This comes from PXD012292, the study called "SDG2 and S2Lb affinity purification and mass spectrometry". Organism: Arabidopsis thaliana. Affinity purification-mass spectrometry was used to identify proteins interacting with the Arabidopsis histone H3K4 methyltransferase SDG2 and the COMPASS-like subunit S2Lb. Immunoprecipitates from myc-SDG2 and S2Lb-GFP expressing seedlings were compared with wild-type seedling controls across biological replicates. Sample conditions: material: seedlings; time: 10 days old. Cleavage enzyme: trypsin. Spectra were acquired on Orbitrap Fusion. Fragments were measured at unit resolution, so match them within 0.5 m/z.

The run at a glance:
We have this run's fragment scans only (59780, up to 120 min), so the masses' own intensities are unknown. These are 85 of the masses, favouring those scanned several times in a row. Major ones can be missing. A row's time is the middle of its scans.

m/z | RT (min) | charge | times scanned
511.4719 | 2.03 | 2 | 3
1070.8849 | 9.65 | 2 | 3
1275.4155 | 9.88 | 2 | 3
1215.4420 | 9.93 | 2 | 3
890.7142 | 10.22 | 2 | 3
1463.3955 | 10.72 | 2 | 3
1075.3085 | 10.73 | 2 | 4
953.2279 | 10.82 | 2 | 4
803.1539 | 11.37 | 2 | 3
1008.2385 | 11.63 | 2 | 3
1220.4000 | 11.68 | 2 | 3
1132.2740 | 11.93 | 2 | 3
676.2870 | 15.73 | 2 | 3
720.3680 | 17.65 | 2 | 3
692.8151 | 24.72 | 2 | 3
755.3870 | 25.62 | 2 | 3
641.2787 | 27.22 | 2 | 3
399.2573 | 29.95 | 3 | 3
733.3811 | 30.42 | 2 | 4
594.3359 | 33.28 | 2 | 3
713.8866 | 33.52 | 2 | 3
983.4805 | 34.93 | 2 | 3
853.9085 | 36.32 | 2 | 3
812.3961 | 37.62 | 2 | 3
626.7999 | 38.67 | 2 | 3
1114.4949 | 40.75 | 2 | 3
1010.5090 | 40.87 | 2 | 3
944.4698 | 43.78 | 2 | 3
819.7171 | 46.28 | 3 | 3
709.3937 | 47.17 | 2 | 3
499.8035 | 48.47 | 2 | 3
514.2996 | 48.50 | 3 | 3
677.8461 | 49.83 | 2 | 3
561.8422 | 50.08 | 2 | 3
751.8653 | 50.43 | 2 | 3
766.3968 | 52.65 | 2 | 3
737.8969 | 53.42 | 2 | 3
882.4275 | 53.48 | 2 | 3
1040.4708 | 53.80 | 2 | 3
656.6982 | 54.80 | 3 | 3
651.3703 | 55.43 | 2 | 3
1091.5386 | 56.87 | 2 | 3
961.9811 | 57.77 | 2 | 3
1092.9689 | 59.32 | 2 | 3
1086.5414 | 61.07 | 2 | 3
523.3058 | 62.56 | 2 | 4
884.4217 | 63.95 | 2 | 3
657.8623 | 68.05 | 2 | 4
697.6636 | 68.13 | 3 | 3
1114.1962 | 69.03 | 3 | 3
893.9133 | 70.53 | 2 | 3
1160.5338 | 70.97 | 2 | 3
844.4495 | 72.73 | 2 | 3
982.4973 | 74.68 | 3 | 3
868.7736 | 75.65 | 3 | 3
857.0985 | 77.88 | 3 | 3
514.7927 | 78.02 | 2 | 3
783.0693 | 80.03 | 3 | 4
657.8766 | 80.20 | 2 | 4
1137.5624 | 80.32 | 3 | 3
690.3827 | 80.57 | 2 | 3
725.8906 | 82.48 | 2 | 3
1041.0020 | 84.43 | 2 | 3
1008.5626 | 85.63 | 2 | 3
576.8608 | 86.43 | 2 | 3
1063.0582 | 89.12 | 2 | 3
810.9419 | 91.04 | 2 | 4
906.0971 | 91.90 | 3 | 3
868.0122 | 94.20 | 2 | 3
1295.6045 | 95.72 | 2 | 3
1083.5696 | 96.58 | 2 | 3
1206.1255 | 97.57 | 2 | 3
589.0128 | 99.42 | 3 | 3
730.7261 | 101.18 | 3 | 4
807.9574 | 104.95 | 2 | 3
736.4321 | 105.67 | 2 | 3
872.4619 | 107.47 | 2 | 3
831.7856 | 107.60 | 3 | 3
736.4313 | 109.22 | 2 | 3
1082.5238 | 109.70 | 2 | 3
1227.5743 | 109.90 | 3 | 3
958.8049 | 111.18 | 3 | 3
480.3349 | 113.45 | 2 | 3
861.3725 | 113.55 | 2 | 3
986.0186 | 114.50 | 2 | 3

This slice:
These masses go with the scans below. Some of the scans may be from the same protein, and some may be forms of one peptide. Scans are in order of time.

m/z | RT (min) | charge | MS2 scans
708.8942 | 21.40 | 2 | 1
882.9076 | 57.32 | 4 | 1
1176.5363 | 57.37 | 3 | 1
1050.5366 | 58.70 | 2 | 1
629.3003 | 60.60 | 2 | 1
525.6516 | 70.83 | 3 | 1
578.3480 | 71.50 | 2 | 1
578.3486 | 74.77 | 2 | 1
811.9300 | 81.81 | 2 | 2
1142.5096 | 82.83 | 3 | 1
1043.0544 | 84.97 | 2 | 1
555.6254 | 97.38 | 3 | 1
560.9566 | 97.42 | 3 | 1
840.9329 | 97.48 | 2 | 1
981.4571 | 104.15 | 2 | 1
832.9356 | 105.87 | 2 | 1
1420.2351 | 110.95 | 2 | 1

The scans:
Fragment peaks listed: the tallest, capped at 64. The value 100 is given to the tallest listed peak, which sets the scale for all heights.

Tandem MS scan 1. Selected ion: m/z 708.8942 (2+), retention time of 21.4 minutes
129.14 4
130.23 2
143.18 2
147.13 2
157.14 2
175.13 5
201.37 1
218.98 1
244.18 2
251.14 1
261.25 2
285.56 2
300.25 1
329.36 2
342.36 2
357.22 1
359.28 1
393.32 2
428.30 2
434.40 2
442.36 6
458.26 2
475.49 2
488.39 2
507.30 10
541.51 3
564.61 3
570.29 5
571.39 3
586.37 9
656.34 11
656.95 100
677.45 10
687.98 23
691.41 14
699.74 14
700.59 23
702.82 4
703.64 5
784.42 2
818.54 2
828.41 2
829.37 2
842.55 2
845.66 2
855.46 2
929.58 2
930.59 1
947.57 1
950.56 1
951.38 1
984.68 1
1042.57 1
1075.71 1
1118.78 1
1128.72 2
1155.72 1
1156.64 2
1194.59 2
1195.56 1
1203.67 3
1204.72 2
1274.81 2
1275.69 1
Fragment assignments: 699.74 (prec-18^2); 175.13 (y1); 842.55 (b7); 157.14 (y1-18)
Peptide: EDRSKLISEAIR
Estimated confidence: very likely, 90%

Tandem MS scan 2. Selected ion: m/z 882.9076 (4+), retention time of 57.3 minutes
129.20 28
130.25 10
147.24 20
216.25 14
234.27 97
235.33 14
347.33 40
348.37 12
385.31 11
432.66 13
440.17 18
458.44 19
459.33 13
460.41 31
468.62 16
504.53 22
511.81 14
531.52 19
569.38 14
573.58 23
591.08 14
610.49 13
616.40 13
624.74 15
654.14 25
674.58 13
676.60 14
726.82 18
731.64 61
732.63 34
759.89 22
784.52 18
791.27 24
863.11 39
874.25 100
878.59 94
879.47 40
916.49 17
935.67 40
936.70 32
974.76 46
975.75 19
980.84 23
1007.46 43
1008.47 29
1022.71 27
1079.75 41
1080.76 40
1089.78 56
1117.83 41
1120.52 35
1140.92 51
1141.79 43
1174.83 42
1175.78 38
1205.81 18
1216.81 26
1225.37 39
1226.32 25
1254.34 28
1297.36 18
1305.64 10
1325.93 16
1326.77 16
Fragment assignments: 234.27 (y2); 878.59 (y8); 731.64 (y7); 1140.92 (y23^2); 974.76 (y20^2); 1007.46 (b8); 1174.83 (b21^2); 1117.83 (b19^2); 1079.75 (y11); 347.33 (y3); 879.47 (y8 13C); 935.67 (y9); 1225.37 (b22^2); 1120.52 (b9); 732.63 (y7 13C); 460.41 (y4); 1008.47 (b8 13C); 129.20 (y1-18); 1022.71 (y10); 791.27 (b13^2); 573.58 (y5); 504.53 (b8^2); 147.24 (y1); 458.44 (b4); 1297.36 (b24^2); 1325.93 (b25^2); 468.62 (y9^2); 216.25 (y2-18); 511.81 (y10^2); 591.08 (y12^2); 676.60 (y15^2); 674.58 (y6); 1305.64 (b11)
Peptide: KEAENC(+57.02)DC(+57.02)LQGFQVC(+57.02)HSLGGGTGSGM(+15.99)GTLLISK with an M+1 precursor
Estimated confidence: very likely, 85%

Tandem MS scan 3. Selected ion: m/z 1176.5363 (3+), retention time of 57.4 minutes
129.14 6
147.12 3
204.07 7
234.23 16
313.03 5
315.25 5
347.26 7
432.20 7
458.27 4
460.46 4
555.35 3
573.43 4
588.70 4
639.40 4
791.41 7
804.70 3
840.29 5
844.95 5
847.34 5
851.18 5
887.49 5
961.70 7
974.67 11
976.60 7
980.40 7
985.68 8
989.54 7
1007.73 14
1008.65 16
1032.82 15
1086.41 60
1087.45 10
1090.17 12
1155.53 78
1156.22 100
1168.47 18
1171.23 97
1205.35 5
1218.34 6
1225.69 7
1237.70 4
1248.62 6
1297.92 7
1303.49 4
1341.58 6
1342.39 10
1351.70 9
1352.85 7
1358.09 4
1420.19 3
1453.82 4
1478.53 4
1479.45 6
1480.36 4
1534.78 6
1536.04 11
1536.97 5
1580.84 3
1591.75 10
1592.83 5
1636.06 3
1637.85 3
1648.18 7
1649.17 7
Fragment assignments: 234.23 (y2); 1032.82 (b17^2); 1536.04 (y29^2); 974.67 (y20^2); 1351.70 (y15); 347.26 (y3); 1352.85 (y15 13C); 1248.62 (b10); 129.14 (y1-18); 844.95 (y18^2); 847.34 (b7); 460.46 (y4); 1237.70 (y13); 458.27 (b4); 573.43 (y5); 147.12 (y1); 1580.84 (b13); 1636.06 (y31^2)
Peptide: KEAENC(+57.02)DC(+57.02)LQGFQVC(+57.02)HSLGGGTGSGM(+15.99)GTLLISK
Estimated confidence: near certain, 99%

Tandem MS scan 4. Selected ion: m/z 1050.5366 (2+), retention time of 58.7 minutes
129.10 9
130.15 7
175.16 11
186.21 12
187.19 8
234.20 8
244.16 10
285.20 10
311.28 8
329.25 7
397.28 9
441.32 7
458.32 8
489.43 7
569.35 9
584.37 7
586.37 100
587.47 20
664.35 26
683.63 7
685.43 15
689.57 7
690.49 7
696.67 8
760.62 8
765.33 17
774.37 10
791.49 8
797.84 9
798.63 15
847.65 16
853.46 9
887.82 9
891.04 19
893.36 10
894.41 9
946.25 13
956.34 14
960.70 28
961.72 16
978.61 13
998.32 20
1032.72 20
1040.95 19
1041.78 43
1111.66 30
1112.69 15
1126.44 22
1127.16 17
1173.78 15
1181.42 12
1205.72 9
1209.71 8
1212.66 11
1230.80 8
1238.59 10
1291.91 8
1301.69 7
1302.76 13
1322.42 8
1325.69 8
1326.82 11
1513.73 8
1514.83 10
Fragment assignments: 586.37 (y6); 1041.78 (prec-18^2); 587.47 (y6 13C); 798.63 (y8 or b8); 685.43 (y7); 1173.78 (b11); 1302.76 (y12 or b12); 186.21 (b2); 1514.83 (b14); 285.20 (b3); 129.10 (y1-18); 569.35 (y6-17); 234.20 (y2); 683.63 (a7); 489.43 (y5)
Peptide: ANVVQAQSDM(+15.99)LEIVPPGTSK
Estimated confidence: near certain, 99%

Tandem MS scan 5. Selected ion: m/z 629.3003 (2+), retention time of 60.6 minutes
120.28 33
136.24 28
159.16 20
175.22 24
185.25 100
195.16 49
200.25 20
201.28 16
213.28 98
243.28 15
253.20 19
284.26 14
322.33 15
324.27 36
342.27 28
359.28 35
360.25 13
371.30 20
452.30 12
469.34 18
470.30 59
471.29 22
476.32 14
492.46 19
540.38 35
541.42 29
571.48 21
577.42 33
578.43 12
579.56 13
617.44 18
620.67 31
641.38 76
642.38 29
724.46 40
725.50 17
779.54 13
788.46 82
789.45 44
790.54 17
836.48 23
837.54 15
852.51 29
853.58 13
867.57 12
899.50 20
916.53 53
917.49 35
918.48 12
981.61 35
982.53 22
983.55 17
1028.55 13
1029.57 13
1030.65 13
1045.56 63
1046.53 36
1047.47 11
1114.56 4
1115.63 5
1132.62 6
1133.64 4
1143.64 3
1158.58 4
Fragment assignments: 185.25 (a2); 213.28 (b2); 788.46 (y6); 641.38 (y5); 1045.56 (y8); 470.30 (b4); 916.53 (y7); 195.16 (b2-18); 1046.53 (y8 13C); 324.27 (b3-18); 917.49 (y7 13C); 540.38 (y4); 120.28 (imm(F)); 620.67 (prec-18^2); 642.38 (y5 13C); 342.27 (b3); 175.22 (y1); 471.29 (b4 13C); 899.50 (y7-17); 617.44 (b5); 469.34 (y3); 322.33 (y2); 1028.55 (y8-17); 452.30 (b4-18 or y3-17); 1132.62 (y9); 1115.63 (y9-17); 1133.64 (y9 13C); 1114.56 (y9-18)
Peptide: (+26.02)-VSEQFTAM(+15.99)FR
Estimated confidence: very likely, 90%

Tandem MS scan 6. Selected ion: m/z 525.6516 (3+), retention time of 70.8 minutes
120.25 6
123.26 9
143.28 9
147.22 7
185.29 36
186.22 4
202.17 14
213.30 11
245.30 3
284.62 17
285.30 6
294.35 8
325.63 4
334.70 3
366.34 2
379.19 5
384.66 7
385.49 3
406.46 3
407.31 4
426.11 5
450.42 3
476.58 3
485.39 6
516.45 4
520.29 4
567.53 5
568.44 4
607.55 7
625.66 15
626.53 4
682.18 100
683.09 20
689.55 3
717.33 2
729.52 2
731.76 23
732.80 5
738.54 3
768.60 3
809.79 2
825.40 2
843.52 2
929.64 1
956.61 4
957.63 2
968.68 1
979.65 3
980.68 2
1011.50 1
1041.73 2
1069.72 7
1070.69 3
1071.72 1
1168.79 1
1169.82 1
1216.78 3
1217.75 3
Fragment assignments: 682.18 (y12^2); 185.29 (a2); 731.76 (y13^2); 625.66 (y11^2); 213.30 (b2); 294.35 (y2); 147.22 (y1); 607.55 (y5); 120.25 (imm(F)); 407.31 (y3); 979.65 (y9); 980.68 (y9 13C); 968.68 (b9); 1168.79 (b11); 1169.82 (b11 13C)
Peptide: LVLNRPGFASILFK
Estimated confidence: near certain, 99%

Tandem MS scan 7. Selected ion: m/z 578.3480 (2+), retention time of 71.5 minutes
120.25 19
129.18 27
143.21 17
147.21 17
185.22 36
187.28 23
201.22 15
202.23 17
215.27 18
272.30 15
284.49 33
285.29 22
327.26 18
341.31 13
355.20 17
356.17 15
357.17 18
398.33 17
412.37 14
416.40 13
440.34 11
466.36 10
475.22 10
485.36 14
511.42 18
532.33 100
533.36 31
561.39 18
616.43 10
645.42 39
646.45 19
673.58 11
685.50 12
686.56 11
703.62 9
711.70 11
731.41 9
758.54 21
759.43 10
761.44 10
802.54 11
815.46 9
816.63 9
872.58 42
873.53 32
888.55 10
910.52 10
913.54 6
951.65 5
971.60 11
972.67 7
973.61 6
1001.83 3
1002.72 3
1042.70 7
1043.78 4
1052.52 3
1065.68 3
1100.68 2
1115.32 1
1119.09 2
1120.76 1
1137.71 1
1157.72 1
Fragment assignments: 532.33 (y4); 872.58 (y7); 645.42 (y5); 185.22 (b2); 533.36 (y4 13C); 758.54 (y6); 646.45 (y5 13C); 120.25 (imm(F)); 511.42 (b5); 398.33 (b4); 272.30 (y2); 971.60 (y8); 759.43 (y6 13C); 972.67 (y8 13C); 1042.70 (y9); 1043.78 (y9 13C)
Peptide: LAVNLIP(+15.99)FPR
Estimated confidence: likely, 65%
Alternatives: LAVNLIPFP(+15.99)R [long shot, 5%]
The peaks do not settle the modification site.

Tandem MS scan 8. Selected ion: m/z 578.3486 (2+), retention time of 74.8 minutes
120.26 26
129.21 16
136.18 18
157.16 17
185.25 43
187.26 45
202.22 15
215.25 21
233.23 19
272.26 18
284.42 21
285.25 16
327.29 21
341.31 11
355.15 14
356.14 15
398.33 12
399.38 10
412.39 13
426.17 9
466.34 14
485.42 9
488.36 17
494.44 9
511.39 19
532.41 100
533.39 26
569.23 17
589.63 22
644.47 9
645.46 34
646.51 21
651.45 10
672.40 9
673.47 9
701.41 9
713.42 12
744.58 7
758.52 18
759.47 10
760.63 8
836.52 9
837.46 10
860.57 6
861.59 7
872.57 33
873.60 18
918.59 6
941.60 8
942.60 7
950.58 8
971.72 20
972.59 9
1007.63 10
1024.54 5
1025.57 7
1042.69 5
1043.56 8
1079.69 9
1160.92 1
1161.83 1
Fragment assignments: 532.41 (y4); 185.25 (b2); 645.46 (y5); 872.57 (y7); 120.26 (imm(F)); 533.39 (y4 13C); 284.42 (b3); 971.72 (y8); 511.39 (b5); 873.60 (y7 13C); 758.52 (y6); 272.26 (y2); 157.16 (a2 or y1-18); 398.33 (b4); 759.47 (y6 13C); 972.59 (y8 13C); 494.44 (b5-17); 1025.57 (y9-17); 1024.54 (y9-18); 1042.69 (y9)
Peptide: LAVNLIP(+15.99)FPR
Estimated confidence: likely, 65%
Alternatives: LAVNLIPFP(+15.99)R [long shot, 5%]
The peaks do not settle the modification site.

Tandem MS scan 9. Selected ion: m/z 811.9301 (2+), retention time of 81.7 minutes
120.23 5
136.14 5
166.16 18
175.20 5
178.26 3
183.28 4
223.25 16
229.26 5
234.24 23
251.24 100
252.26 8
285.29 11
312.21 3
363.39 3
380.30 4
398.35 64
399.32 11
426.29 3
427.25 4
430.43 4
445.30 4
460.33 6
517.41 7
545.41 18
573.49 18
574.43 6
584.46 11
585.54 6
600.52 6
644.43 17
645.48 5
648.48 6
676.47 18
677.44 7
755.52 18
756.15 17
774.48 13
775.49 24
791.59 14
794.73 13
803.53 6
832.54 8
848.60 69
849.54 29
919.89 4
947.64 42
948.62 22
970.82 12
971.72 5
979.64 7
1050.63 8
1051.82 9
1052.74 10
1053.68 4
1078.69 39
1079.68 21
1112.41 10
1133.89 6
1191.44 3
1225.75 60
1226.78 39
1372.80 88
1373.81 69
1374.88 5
Fragment assignments: 251.24 (b2); 1372.80 (y12); 848.60 (y8); 1373.81 (y12 13C); 398.35 (b3); 1225.75 (y11); 947.64 (y9); 1226.78 (y11 13C); 1078.69 (y10); 849.54 (y8 13C); 775.49 (b6); 234.24 (b2-17); 948.62 (y9 13C); 1079.68 (y10 13C); 545.41 (b4); 676.47 (b5); 573.49 (y5); 755.52 (y13^2); 644.43 (y6); 223.25 (a2); 791.59 (y7); 774.48 (y7-17); 399.32 (b3 13C); 1050.63 (b9); 832.54 (b7); 677.44 (b5 13C); 517.41 (a4); 979.64 (b8); 574.43 (y5 13C); 648.48 (a5); 175.20 (y1); 120.23 (imm(F)); 645.48 (y6 13C); 380.30 (b3-18); 363.39 (y3)
Peptide: LHFFMVGFAPLTSR
Estimated confidence: near certain, 99%

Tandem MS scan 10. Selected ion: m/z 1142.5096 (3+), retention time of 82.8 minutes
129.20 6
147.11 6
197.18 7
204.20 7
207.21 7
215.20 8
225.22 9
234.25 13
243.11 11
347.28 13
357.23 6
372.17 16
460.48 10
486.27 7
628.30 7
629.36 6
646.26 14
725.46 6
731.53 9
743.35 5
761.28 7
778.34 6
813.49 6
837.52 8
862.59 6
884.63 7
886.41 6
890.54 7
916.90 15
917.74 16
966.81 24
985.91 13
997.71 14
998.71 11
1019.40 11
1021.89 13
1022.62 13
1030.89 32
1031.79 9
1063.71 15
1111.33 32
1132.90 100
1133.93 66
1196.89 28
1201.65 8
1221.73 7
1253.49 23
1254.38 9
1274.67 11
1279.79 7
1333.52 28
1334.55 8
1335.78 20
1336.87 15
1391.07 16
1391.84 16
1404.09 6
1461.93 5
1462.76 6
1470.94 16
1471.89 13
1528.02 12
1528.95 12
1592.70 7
Against scan 3, this peptide measures about 102.08 Da lighter. Recurring here: scan 3's y1, y2 and y3.
Fragment assignments: 1132.90 (y23^2); 1030.89 (y21^2); 1333.52 (y26^2); 1196.89 (y24^2); 966.81 (y20^2); 1253.49 (y25^2); 1335.78 (y15); 1470.94 (y28^2); 1391.07 (y27^2); 372.17 (b3); 1063.71 (y11); 1336.87 (y15 13C); 916.90 (y19^2); 646.26 (b5); 234.25 (y2); 347.28 (y3); 1528.02 (y29^2); 243.11 (b2); 460.48 (y4 or y9^2); 225.22 (b2-18); 731.53 (y7); 215.20 (a2); 1201.65 (b22-18^2); 1221.73 (y13); 628.30 (b5-18); 486.27 (b4); 761.28 (b6); 862.59 (y8); 147.11 (y1); 129.20 (y1-18); 1461.93 (y28-18^2); 743.35 (b6-18)
Peptide: (+42.01)-EAENC(+57.02)DC(+57.02)LQGFQVC(+57.02)HSLGGGTGSGMGTLLISK
Estimated confidence: very likely, 85%

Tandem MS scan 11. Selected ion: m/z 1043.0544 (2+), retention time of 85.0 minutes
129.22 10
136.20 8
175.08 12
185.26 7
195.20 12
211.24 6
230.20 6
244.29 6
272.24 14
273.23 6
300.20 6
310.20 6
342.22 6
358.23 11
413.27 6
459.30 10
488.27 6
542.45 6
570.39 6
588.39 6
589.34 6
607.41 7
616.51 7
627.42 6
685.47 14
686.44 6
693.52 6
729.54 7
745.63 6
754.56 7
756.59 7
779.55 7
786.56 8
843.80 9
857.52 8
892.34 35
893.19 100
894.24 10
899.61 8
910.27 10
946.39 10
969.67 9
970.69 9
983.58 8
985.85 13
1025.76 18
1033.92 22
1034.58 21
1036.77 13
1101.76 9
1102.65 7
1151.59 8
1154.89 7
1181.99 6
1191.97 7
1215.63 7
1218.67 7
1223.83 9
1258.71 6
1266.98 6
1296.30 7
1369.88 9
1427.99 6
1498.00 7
Fragment assignments: 892.34 (b17^2); 1033.92 (prec-18^2); 685.47 (y12^2); 195.20 (b2); 358.23 (b3); 946.39 (y17^2); 129.22 (y1-18); 459.30 (b4); 1223.83 (y11-17); 1369.88 (y12); 136.20 (imm(Y)); 899.61 (y8); 729.54 (y6); 616.51 (y5); 1498.00 (y14); 588.39 (b5); 627.42 (b6-18); 570.39 (b5-18)
Peptide: GHYTEGAELIDAVLDVVRK
Estimated confidence: near certain, 98%

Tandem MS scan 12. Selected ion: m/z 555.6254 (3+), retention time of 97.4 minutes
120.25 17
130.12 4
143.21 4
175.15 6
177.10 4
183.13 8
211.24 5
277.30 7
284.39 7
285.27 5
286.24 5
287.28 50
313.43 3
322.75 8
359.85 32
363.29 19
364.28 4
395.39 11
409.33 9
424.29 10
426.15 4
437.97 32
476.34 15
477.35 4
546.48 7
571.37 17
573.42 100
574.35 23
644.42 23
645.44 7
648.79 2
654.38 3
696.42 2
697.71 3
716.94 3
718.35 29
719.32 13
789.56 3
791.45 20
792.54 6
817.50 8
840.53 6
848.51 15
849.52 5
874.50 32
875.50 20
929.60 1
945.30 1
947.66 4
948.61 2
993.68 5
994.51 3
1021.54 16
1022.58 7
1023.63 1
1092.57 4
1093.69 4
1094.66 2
Against scan 9, this peptide measures about 42.01 Da heavier. The peaks in common include that scan's y1, y3, y5, y6, y7, y8 and y9. Moved by the same mass: that scan's b5 to 718.35, b6 to 817.50, b7 to 874.50, b8 to 1021.54, b9 to 1092.57.
Fragment assignments: 573.42 (y5); 287.28 (y5^2); 359.85 (b5^2); 437.97 (b7^2); 874.50 (b7); 718.35 (b5); 574.35 (y5 13C); 644.42 (y6); 791.45 (y7); 875.50 (b7 13C); 363.29 (y3); 120.25 (imm(F)); 571.37 (b4); 1021.54 (b8); 848.51 (y8); 476.34 (y4); 719.32 (b5 13C); 424.29 (b3); 409.33 (b6^2); 817.50 (b6); 322.75 (y6^2); 1022.58 (b8 13C); 645.44 (y6 13C); 277.30 (b2); 792.54 (y7 13C); 175.15 (y1); 849.52 (y8 13C); 1092.57 (b9); 477.35 (y4 13C); 947.66 (y9); 364.28 (y3 13C); 948.61 (y9 13C); 1094.66 (y10)
Peptide: (+26.02)-LHFFM(+15.99)VGFAPLTSR
Estimated confidence: very likely, 85%

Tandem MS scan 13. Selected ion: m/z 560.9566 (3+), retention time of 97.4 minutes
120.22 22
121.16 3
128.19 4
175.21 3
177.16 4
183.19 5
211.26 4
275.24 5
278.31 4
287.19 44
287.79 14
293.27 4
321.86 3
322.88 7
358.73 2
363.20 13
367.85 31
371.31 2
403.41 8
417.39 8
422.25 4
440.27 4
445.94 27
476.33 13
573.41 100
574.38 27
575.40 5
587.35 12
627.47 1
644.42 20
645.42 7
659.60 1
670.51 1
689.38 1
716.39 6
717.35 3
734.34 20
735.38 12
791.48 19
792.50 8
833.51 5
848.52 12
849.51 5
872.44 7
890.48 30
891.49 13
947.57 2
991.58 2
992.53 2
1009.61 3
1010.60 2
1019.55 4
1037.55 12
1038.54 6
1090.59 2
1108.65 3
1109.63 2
Compared with scan 12, this peptide measures about 15.99 Da heavier. Recurring here: that scan's y4, y5, y5^2, y6, y6^2, y7, y8 and y9. Moved by the same mass, divided by the ion's charge: scan 12's b2 to 293.27, b3 to 440.27, b4 to 587.35, b5 to 734.34, b5^2 to 367.85.
Fragment assignments: 573.41 (y5); 287.19 (y5^2); 367.85 (b5^2); 890.48 (b7); 445.94 (b7^2); 574.38 (y5 13C); 120.22 (imm(F)); 644.42 (y6); 734.34 (b5); 791.48 (y7); 891.49 (b7 13C); 363.20 (y3); 476.33 (y4); 848.52 (y8); 1037.55 (b8); 587.35 (b4); 735.38 (b5 13C); 417.39 (b6^2); 792.50 (y7 13C); 872.44 (b7-18); 322.88 (y6^2); 645.42 (y6 13C); 716.39 (b5-18); 1038.54 (b8 13C); 849.51 (y8 13C); 275.24 (b2-18); 833.51 (b6); 440.27 (b3); 422.25 (b3-18); 1019.55 (b8-18); 293.27 (b2); 128.19 (a1); 175.21 (y1); 717.35 (b5-18 13C); 1108.65 (b9); 947.57 (y9); 1090.59 (b9-18); 1109.63 (b9 13C)
Peptide: (+42.01)-LHFFM(+15.99)VGFAPLTSR
Estimated confidence: very likely, 85%

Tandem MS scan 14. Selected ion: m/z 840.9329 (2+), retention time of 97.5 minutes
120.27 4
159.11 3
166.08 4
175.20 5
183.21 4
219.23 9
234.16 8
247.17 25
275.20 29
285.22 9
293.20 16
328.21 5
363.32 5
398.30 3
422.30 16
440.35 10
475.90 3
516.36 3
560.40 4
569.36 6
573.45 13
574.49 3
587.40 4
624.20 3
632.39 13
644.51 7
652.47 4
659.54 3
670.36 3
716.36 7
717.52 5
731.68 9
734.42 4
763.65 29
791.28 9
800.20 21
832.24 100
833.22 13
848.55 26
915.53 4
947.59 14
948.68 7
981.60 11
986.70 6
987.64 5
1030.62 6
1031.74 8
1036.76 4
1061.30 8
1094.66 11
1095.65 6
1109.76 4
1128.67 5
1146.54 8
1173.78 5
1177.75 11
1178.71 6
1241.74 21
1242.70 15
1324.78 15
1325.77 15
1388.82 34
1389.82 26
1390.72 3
The same neutral mass as scan 13, in a different charge state and at about the same time. The peaks in common include that scan's b4, b5, y1, y3, y5, y6, y8 and y9.
Fragment assignments: 832.24 (prec-18^2); 1388.82 (y12); 763.65 (y13^2); 275.20 (b2-18); 1389.82 (y12 13C); 848.55 (y8); 1241.74 (y11); 293.20 (b2); 422.30 (b3-18); 1242.70 (y11 13C); 947.59 (y9); 573.45 (y5); 1094.66 (y10); 440.35 (b3); 716.36 (b5-18); 644.51 (y6); 948.68 (y9 13C); 1095.65 (y10 13C); 569.36 (b4-18); 175.20 (y1); 363.32 (y3); 120.27 (imm(F)); 587.40 (b4); 734.42 (b5); 574.49 (y5 13C)
Peptide: (+42.01)-LHFFM(+15.99)VGFAPLTSR
Estimated confidence: very likely, 85%

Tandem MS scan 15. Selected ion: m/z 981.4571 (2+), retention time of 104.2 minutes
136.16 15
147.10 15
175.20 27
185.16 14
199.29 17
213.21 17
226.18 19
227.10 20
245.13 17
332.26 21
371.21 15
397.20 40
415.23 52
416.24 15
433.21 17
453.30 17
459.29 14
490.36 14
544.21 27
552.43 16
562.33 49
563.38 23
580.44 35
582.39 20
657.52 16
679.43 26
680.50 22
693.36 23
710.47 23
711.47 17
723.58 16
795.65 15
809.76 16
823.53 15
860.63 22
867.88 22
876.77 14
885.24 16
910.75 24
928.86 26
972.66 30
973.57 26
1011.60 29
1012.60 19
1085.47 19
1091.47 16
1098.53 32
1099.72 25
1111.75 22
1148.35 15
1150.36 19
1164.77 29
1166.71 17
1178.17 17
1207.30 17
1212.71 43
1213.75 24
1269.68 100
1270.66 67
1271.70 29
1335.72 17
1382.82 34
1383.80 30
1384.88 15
Fragment assignments: 1269.68 (y11); 1270.66 (y11 13C); 415.23 (b4-18); 562.33 (b5-18); 1212.71 (y10); 580.44 (b5); 1382.82 (y12); 1098.53 (y9); 1383.80 (y12 13C); 972.66 (prec-18^2); 1011.60 (y8); 175.20 (y1); 1099.72 (y9 13C); 1213.75 (y10 13C); 563.38 (b5-18 13C); 693.36 (b6); 710.47 (y5); 332.26 (b3); 582.39 (y4); 1012.60 (y8 13C); 245.13 (b2); 433.21 (b4); 453.30 (y3); 552.43 (a5); 823.53 (y6); 416.24 (b4-18 13C)
Peptide: (+26.02)-M(+15.99)ASTFIGNSTSIQEMFR
Estimated confidence: very likely, 90%

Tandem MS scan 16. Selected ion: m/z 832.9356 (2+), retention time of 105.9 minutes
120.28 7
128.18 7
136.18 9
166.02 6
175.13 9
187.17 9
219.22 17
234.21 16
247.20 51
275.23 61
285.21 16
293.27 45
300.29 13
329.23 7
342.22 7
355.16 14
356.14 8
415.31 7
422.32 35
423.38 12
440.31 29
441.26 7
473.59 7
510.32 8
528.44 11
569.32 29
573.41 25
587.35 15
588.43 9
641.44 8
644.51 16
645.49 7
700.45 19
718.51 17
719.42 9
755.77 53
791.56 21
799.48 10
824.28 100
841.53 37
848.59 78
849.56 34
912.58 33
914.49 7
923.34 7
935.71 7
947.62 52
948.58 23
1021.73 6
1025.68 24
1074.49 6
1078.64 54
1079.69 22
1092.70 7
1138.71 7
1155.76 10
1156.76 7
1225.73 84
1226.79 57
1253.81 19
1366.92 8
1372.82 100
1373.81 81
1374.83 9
Relative to scan 13, this peptide measures about 15.99 Da lighter. Shared peaks include scan 13's b3, b4, y1, y5, y6, y7, y8 and y9. Shifted by that mass: that scan's b5 to 718.51, b8 to 1021.73, b9 to 1092.70.
Fragment assignments: 1372.82 (y12); 824.28 (prec-18^2); 1225.73 (y11); 1373.81 (y12 13C); 848.59 (y8); 275.23 (b2-18); 1226.79 (y11 13C); 1078.64 (y10); 755.77 (y13^2); 947.62 (y9); 293.27 (b2); 422.32 (b3-18); 849.56 (y8 13C); 440.31 (b3); 569.32 (b4-18); 573.41 (y5); 948.58 (y9 13C); 1079.69 (y10 13C); 791.56 (y7); 700.45 (b5-18); 718.51 (b5); 644.51 (y6); 587.35 (b4); 423.38 (b3-18 13C); 799.48 (b6-18); 719.42 (b5 13C); 175.13 (y1); 128.18 (a1); 645.49 (y6 13C); 1092.70 (b9); 441.26 (b3 13C); 120.28 (imm(F)); 1074.49 (b9-18); 1021.73 (b8)
Peptide: (+42.01)-LHFFMVGFAPLTSR
Estimated confidence: likely, 70%

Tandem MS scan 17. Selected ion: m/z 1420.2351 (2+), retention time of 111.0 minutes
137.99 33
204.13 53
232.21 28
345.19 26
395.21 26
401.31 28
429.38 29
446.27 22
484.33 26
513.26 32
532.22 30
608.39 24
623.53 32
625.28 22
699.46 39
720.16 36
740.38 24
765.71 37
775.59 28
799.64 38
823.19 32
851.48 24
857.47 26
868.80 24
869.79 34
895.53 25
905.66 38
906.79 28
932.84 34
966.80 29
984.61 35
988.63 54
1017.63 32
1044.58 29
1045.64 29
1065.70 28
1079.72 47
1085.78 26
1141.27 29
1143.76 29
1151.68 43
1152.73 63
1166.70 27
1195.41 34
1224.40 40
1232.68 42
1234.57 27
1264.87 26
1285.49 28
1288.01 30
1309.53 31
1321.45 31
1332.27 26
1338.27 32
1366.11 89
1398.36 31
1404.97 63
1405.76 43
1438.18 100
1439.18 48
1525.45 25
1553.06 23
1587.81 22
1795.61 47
Fragment assignments: 1404.97 (y13); 1151.68 (y10); 1232.68 (y11-18 or a13); 905.66 (y8); 1044.58 (b11); 906.79 (y8 13C); 401.31 (b4); 232.21 (y2); 484.33 (b5-18); 395.21 (y3)
Peptide: TADLTGSDGIISESSPGVFVQGLLVYGR with an M+1 precursor
Estimated confidence: very likely, 90%

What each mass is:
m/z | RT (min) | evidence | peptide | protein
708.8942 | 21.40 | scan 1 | EDRSKLISEAIR | APUM24
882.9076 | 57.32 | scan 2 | KEAENC(+57.02)DC(+57.02)LQGFQVC(+57.02)HSLGGGTGSGM(+15.99)GTLLISK with an M+1 precursor | TUBB6 (or a close relative)
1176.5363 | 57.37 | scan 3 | KEAENC(+57.02)DC(+57.02)LQGFQVC(+57.02)HSLGGGTGSGM(+15.99)GTLLISK | TUBB6 (or a close relative)
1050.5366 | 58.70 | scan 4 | ANVVQAQSDM(+15.99)LEIVPPGTSK | YBEY
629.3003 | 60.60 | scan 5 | (+26.02)-VSEQFTAM(+15.99)FR | TUBB6 (or a close relative)
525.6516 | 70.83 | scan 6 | LVLNRPGFASILFK | APUM24
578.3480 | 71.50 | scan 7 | LAVNLIP(+15.99)FPR (uncertain) | TUBB6 (or a close relative), if the peptide is right
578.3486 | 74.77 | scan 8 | LAVNLIP(+15.99)FPR (uncertain) | TUBB6 (or a close relative), if the peptide is right
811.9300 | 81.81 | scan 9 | LHFFMVGFAPLTSR | TUBB6 (or a close relative)
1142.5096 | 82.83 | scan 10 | (+42.01)-EAENC(+57.02)DC(+57.02)LQGFQVC(+57.02)HSLGGGTGSGMGTLLISK | TUBB6 (or a close relative)
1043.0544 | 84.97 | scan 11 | GHYTEGAELIDAVLDVVRK | TUBB6 (or a close relative)
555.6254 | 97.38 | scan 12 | (+26.02)-LHFFM(+15.99)VGFAPLTSR | TUBB6 (or a close relative)
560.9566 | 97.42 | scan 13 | (+42.01)-LHFFM(+15.99)VGFAPLTSR | TUBB6 (or a close relative)
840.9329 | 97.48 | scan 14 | (+42.01)-LHFFM(+15.99)VGFAPLTSR | TUBB6 (or a close relative)
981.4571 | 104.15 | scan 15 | (+26.02)-M(+15.99)ASTFIGNSTSIQEMFR | TUBB6 (or a close relative)
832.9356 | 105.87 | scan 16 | (+42.01)-LHFFMVGFAPLTSR (uncertain) | TUBB6 (or a close relative), if the peptide is right
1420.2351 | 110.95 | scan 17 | TADLTGSDGIISESSPGVFVQGLLVYGR with an M+1 precursor | YBEY

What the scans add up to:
- Scans 1 and 6: 2 peptides of Pumilio homolog 24 (APUM24, Q9LRZ3). These scans cover residues 106-117 and 572-585 of its 641 residues.
- Scans 2, 3, 5, 9, 10, 11, 12, 13, 14 and 15: 6 peptides of Tubulin beta-6 chain (TUBB6, P29514). These scans cover residues 104-154, 263-276, 363-379 and 381-390 of its 449 residues. Each could also come from a close relative. Scans 7, 8 and 16 may belong here too.
- Scans 4 and 17: 2 peptides of Endoribonuclease YBEY, chloroplastic (YBEY, Q8L5Z4). These scans cover residues 365-392 and 493-512 of its 584 residues.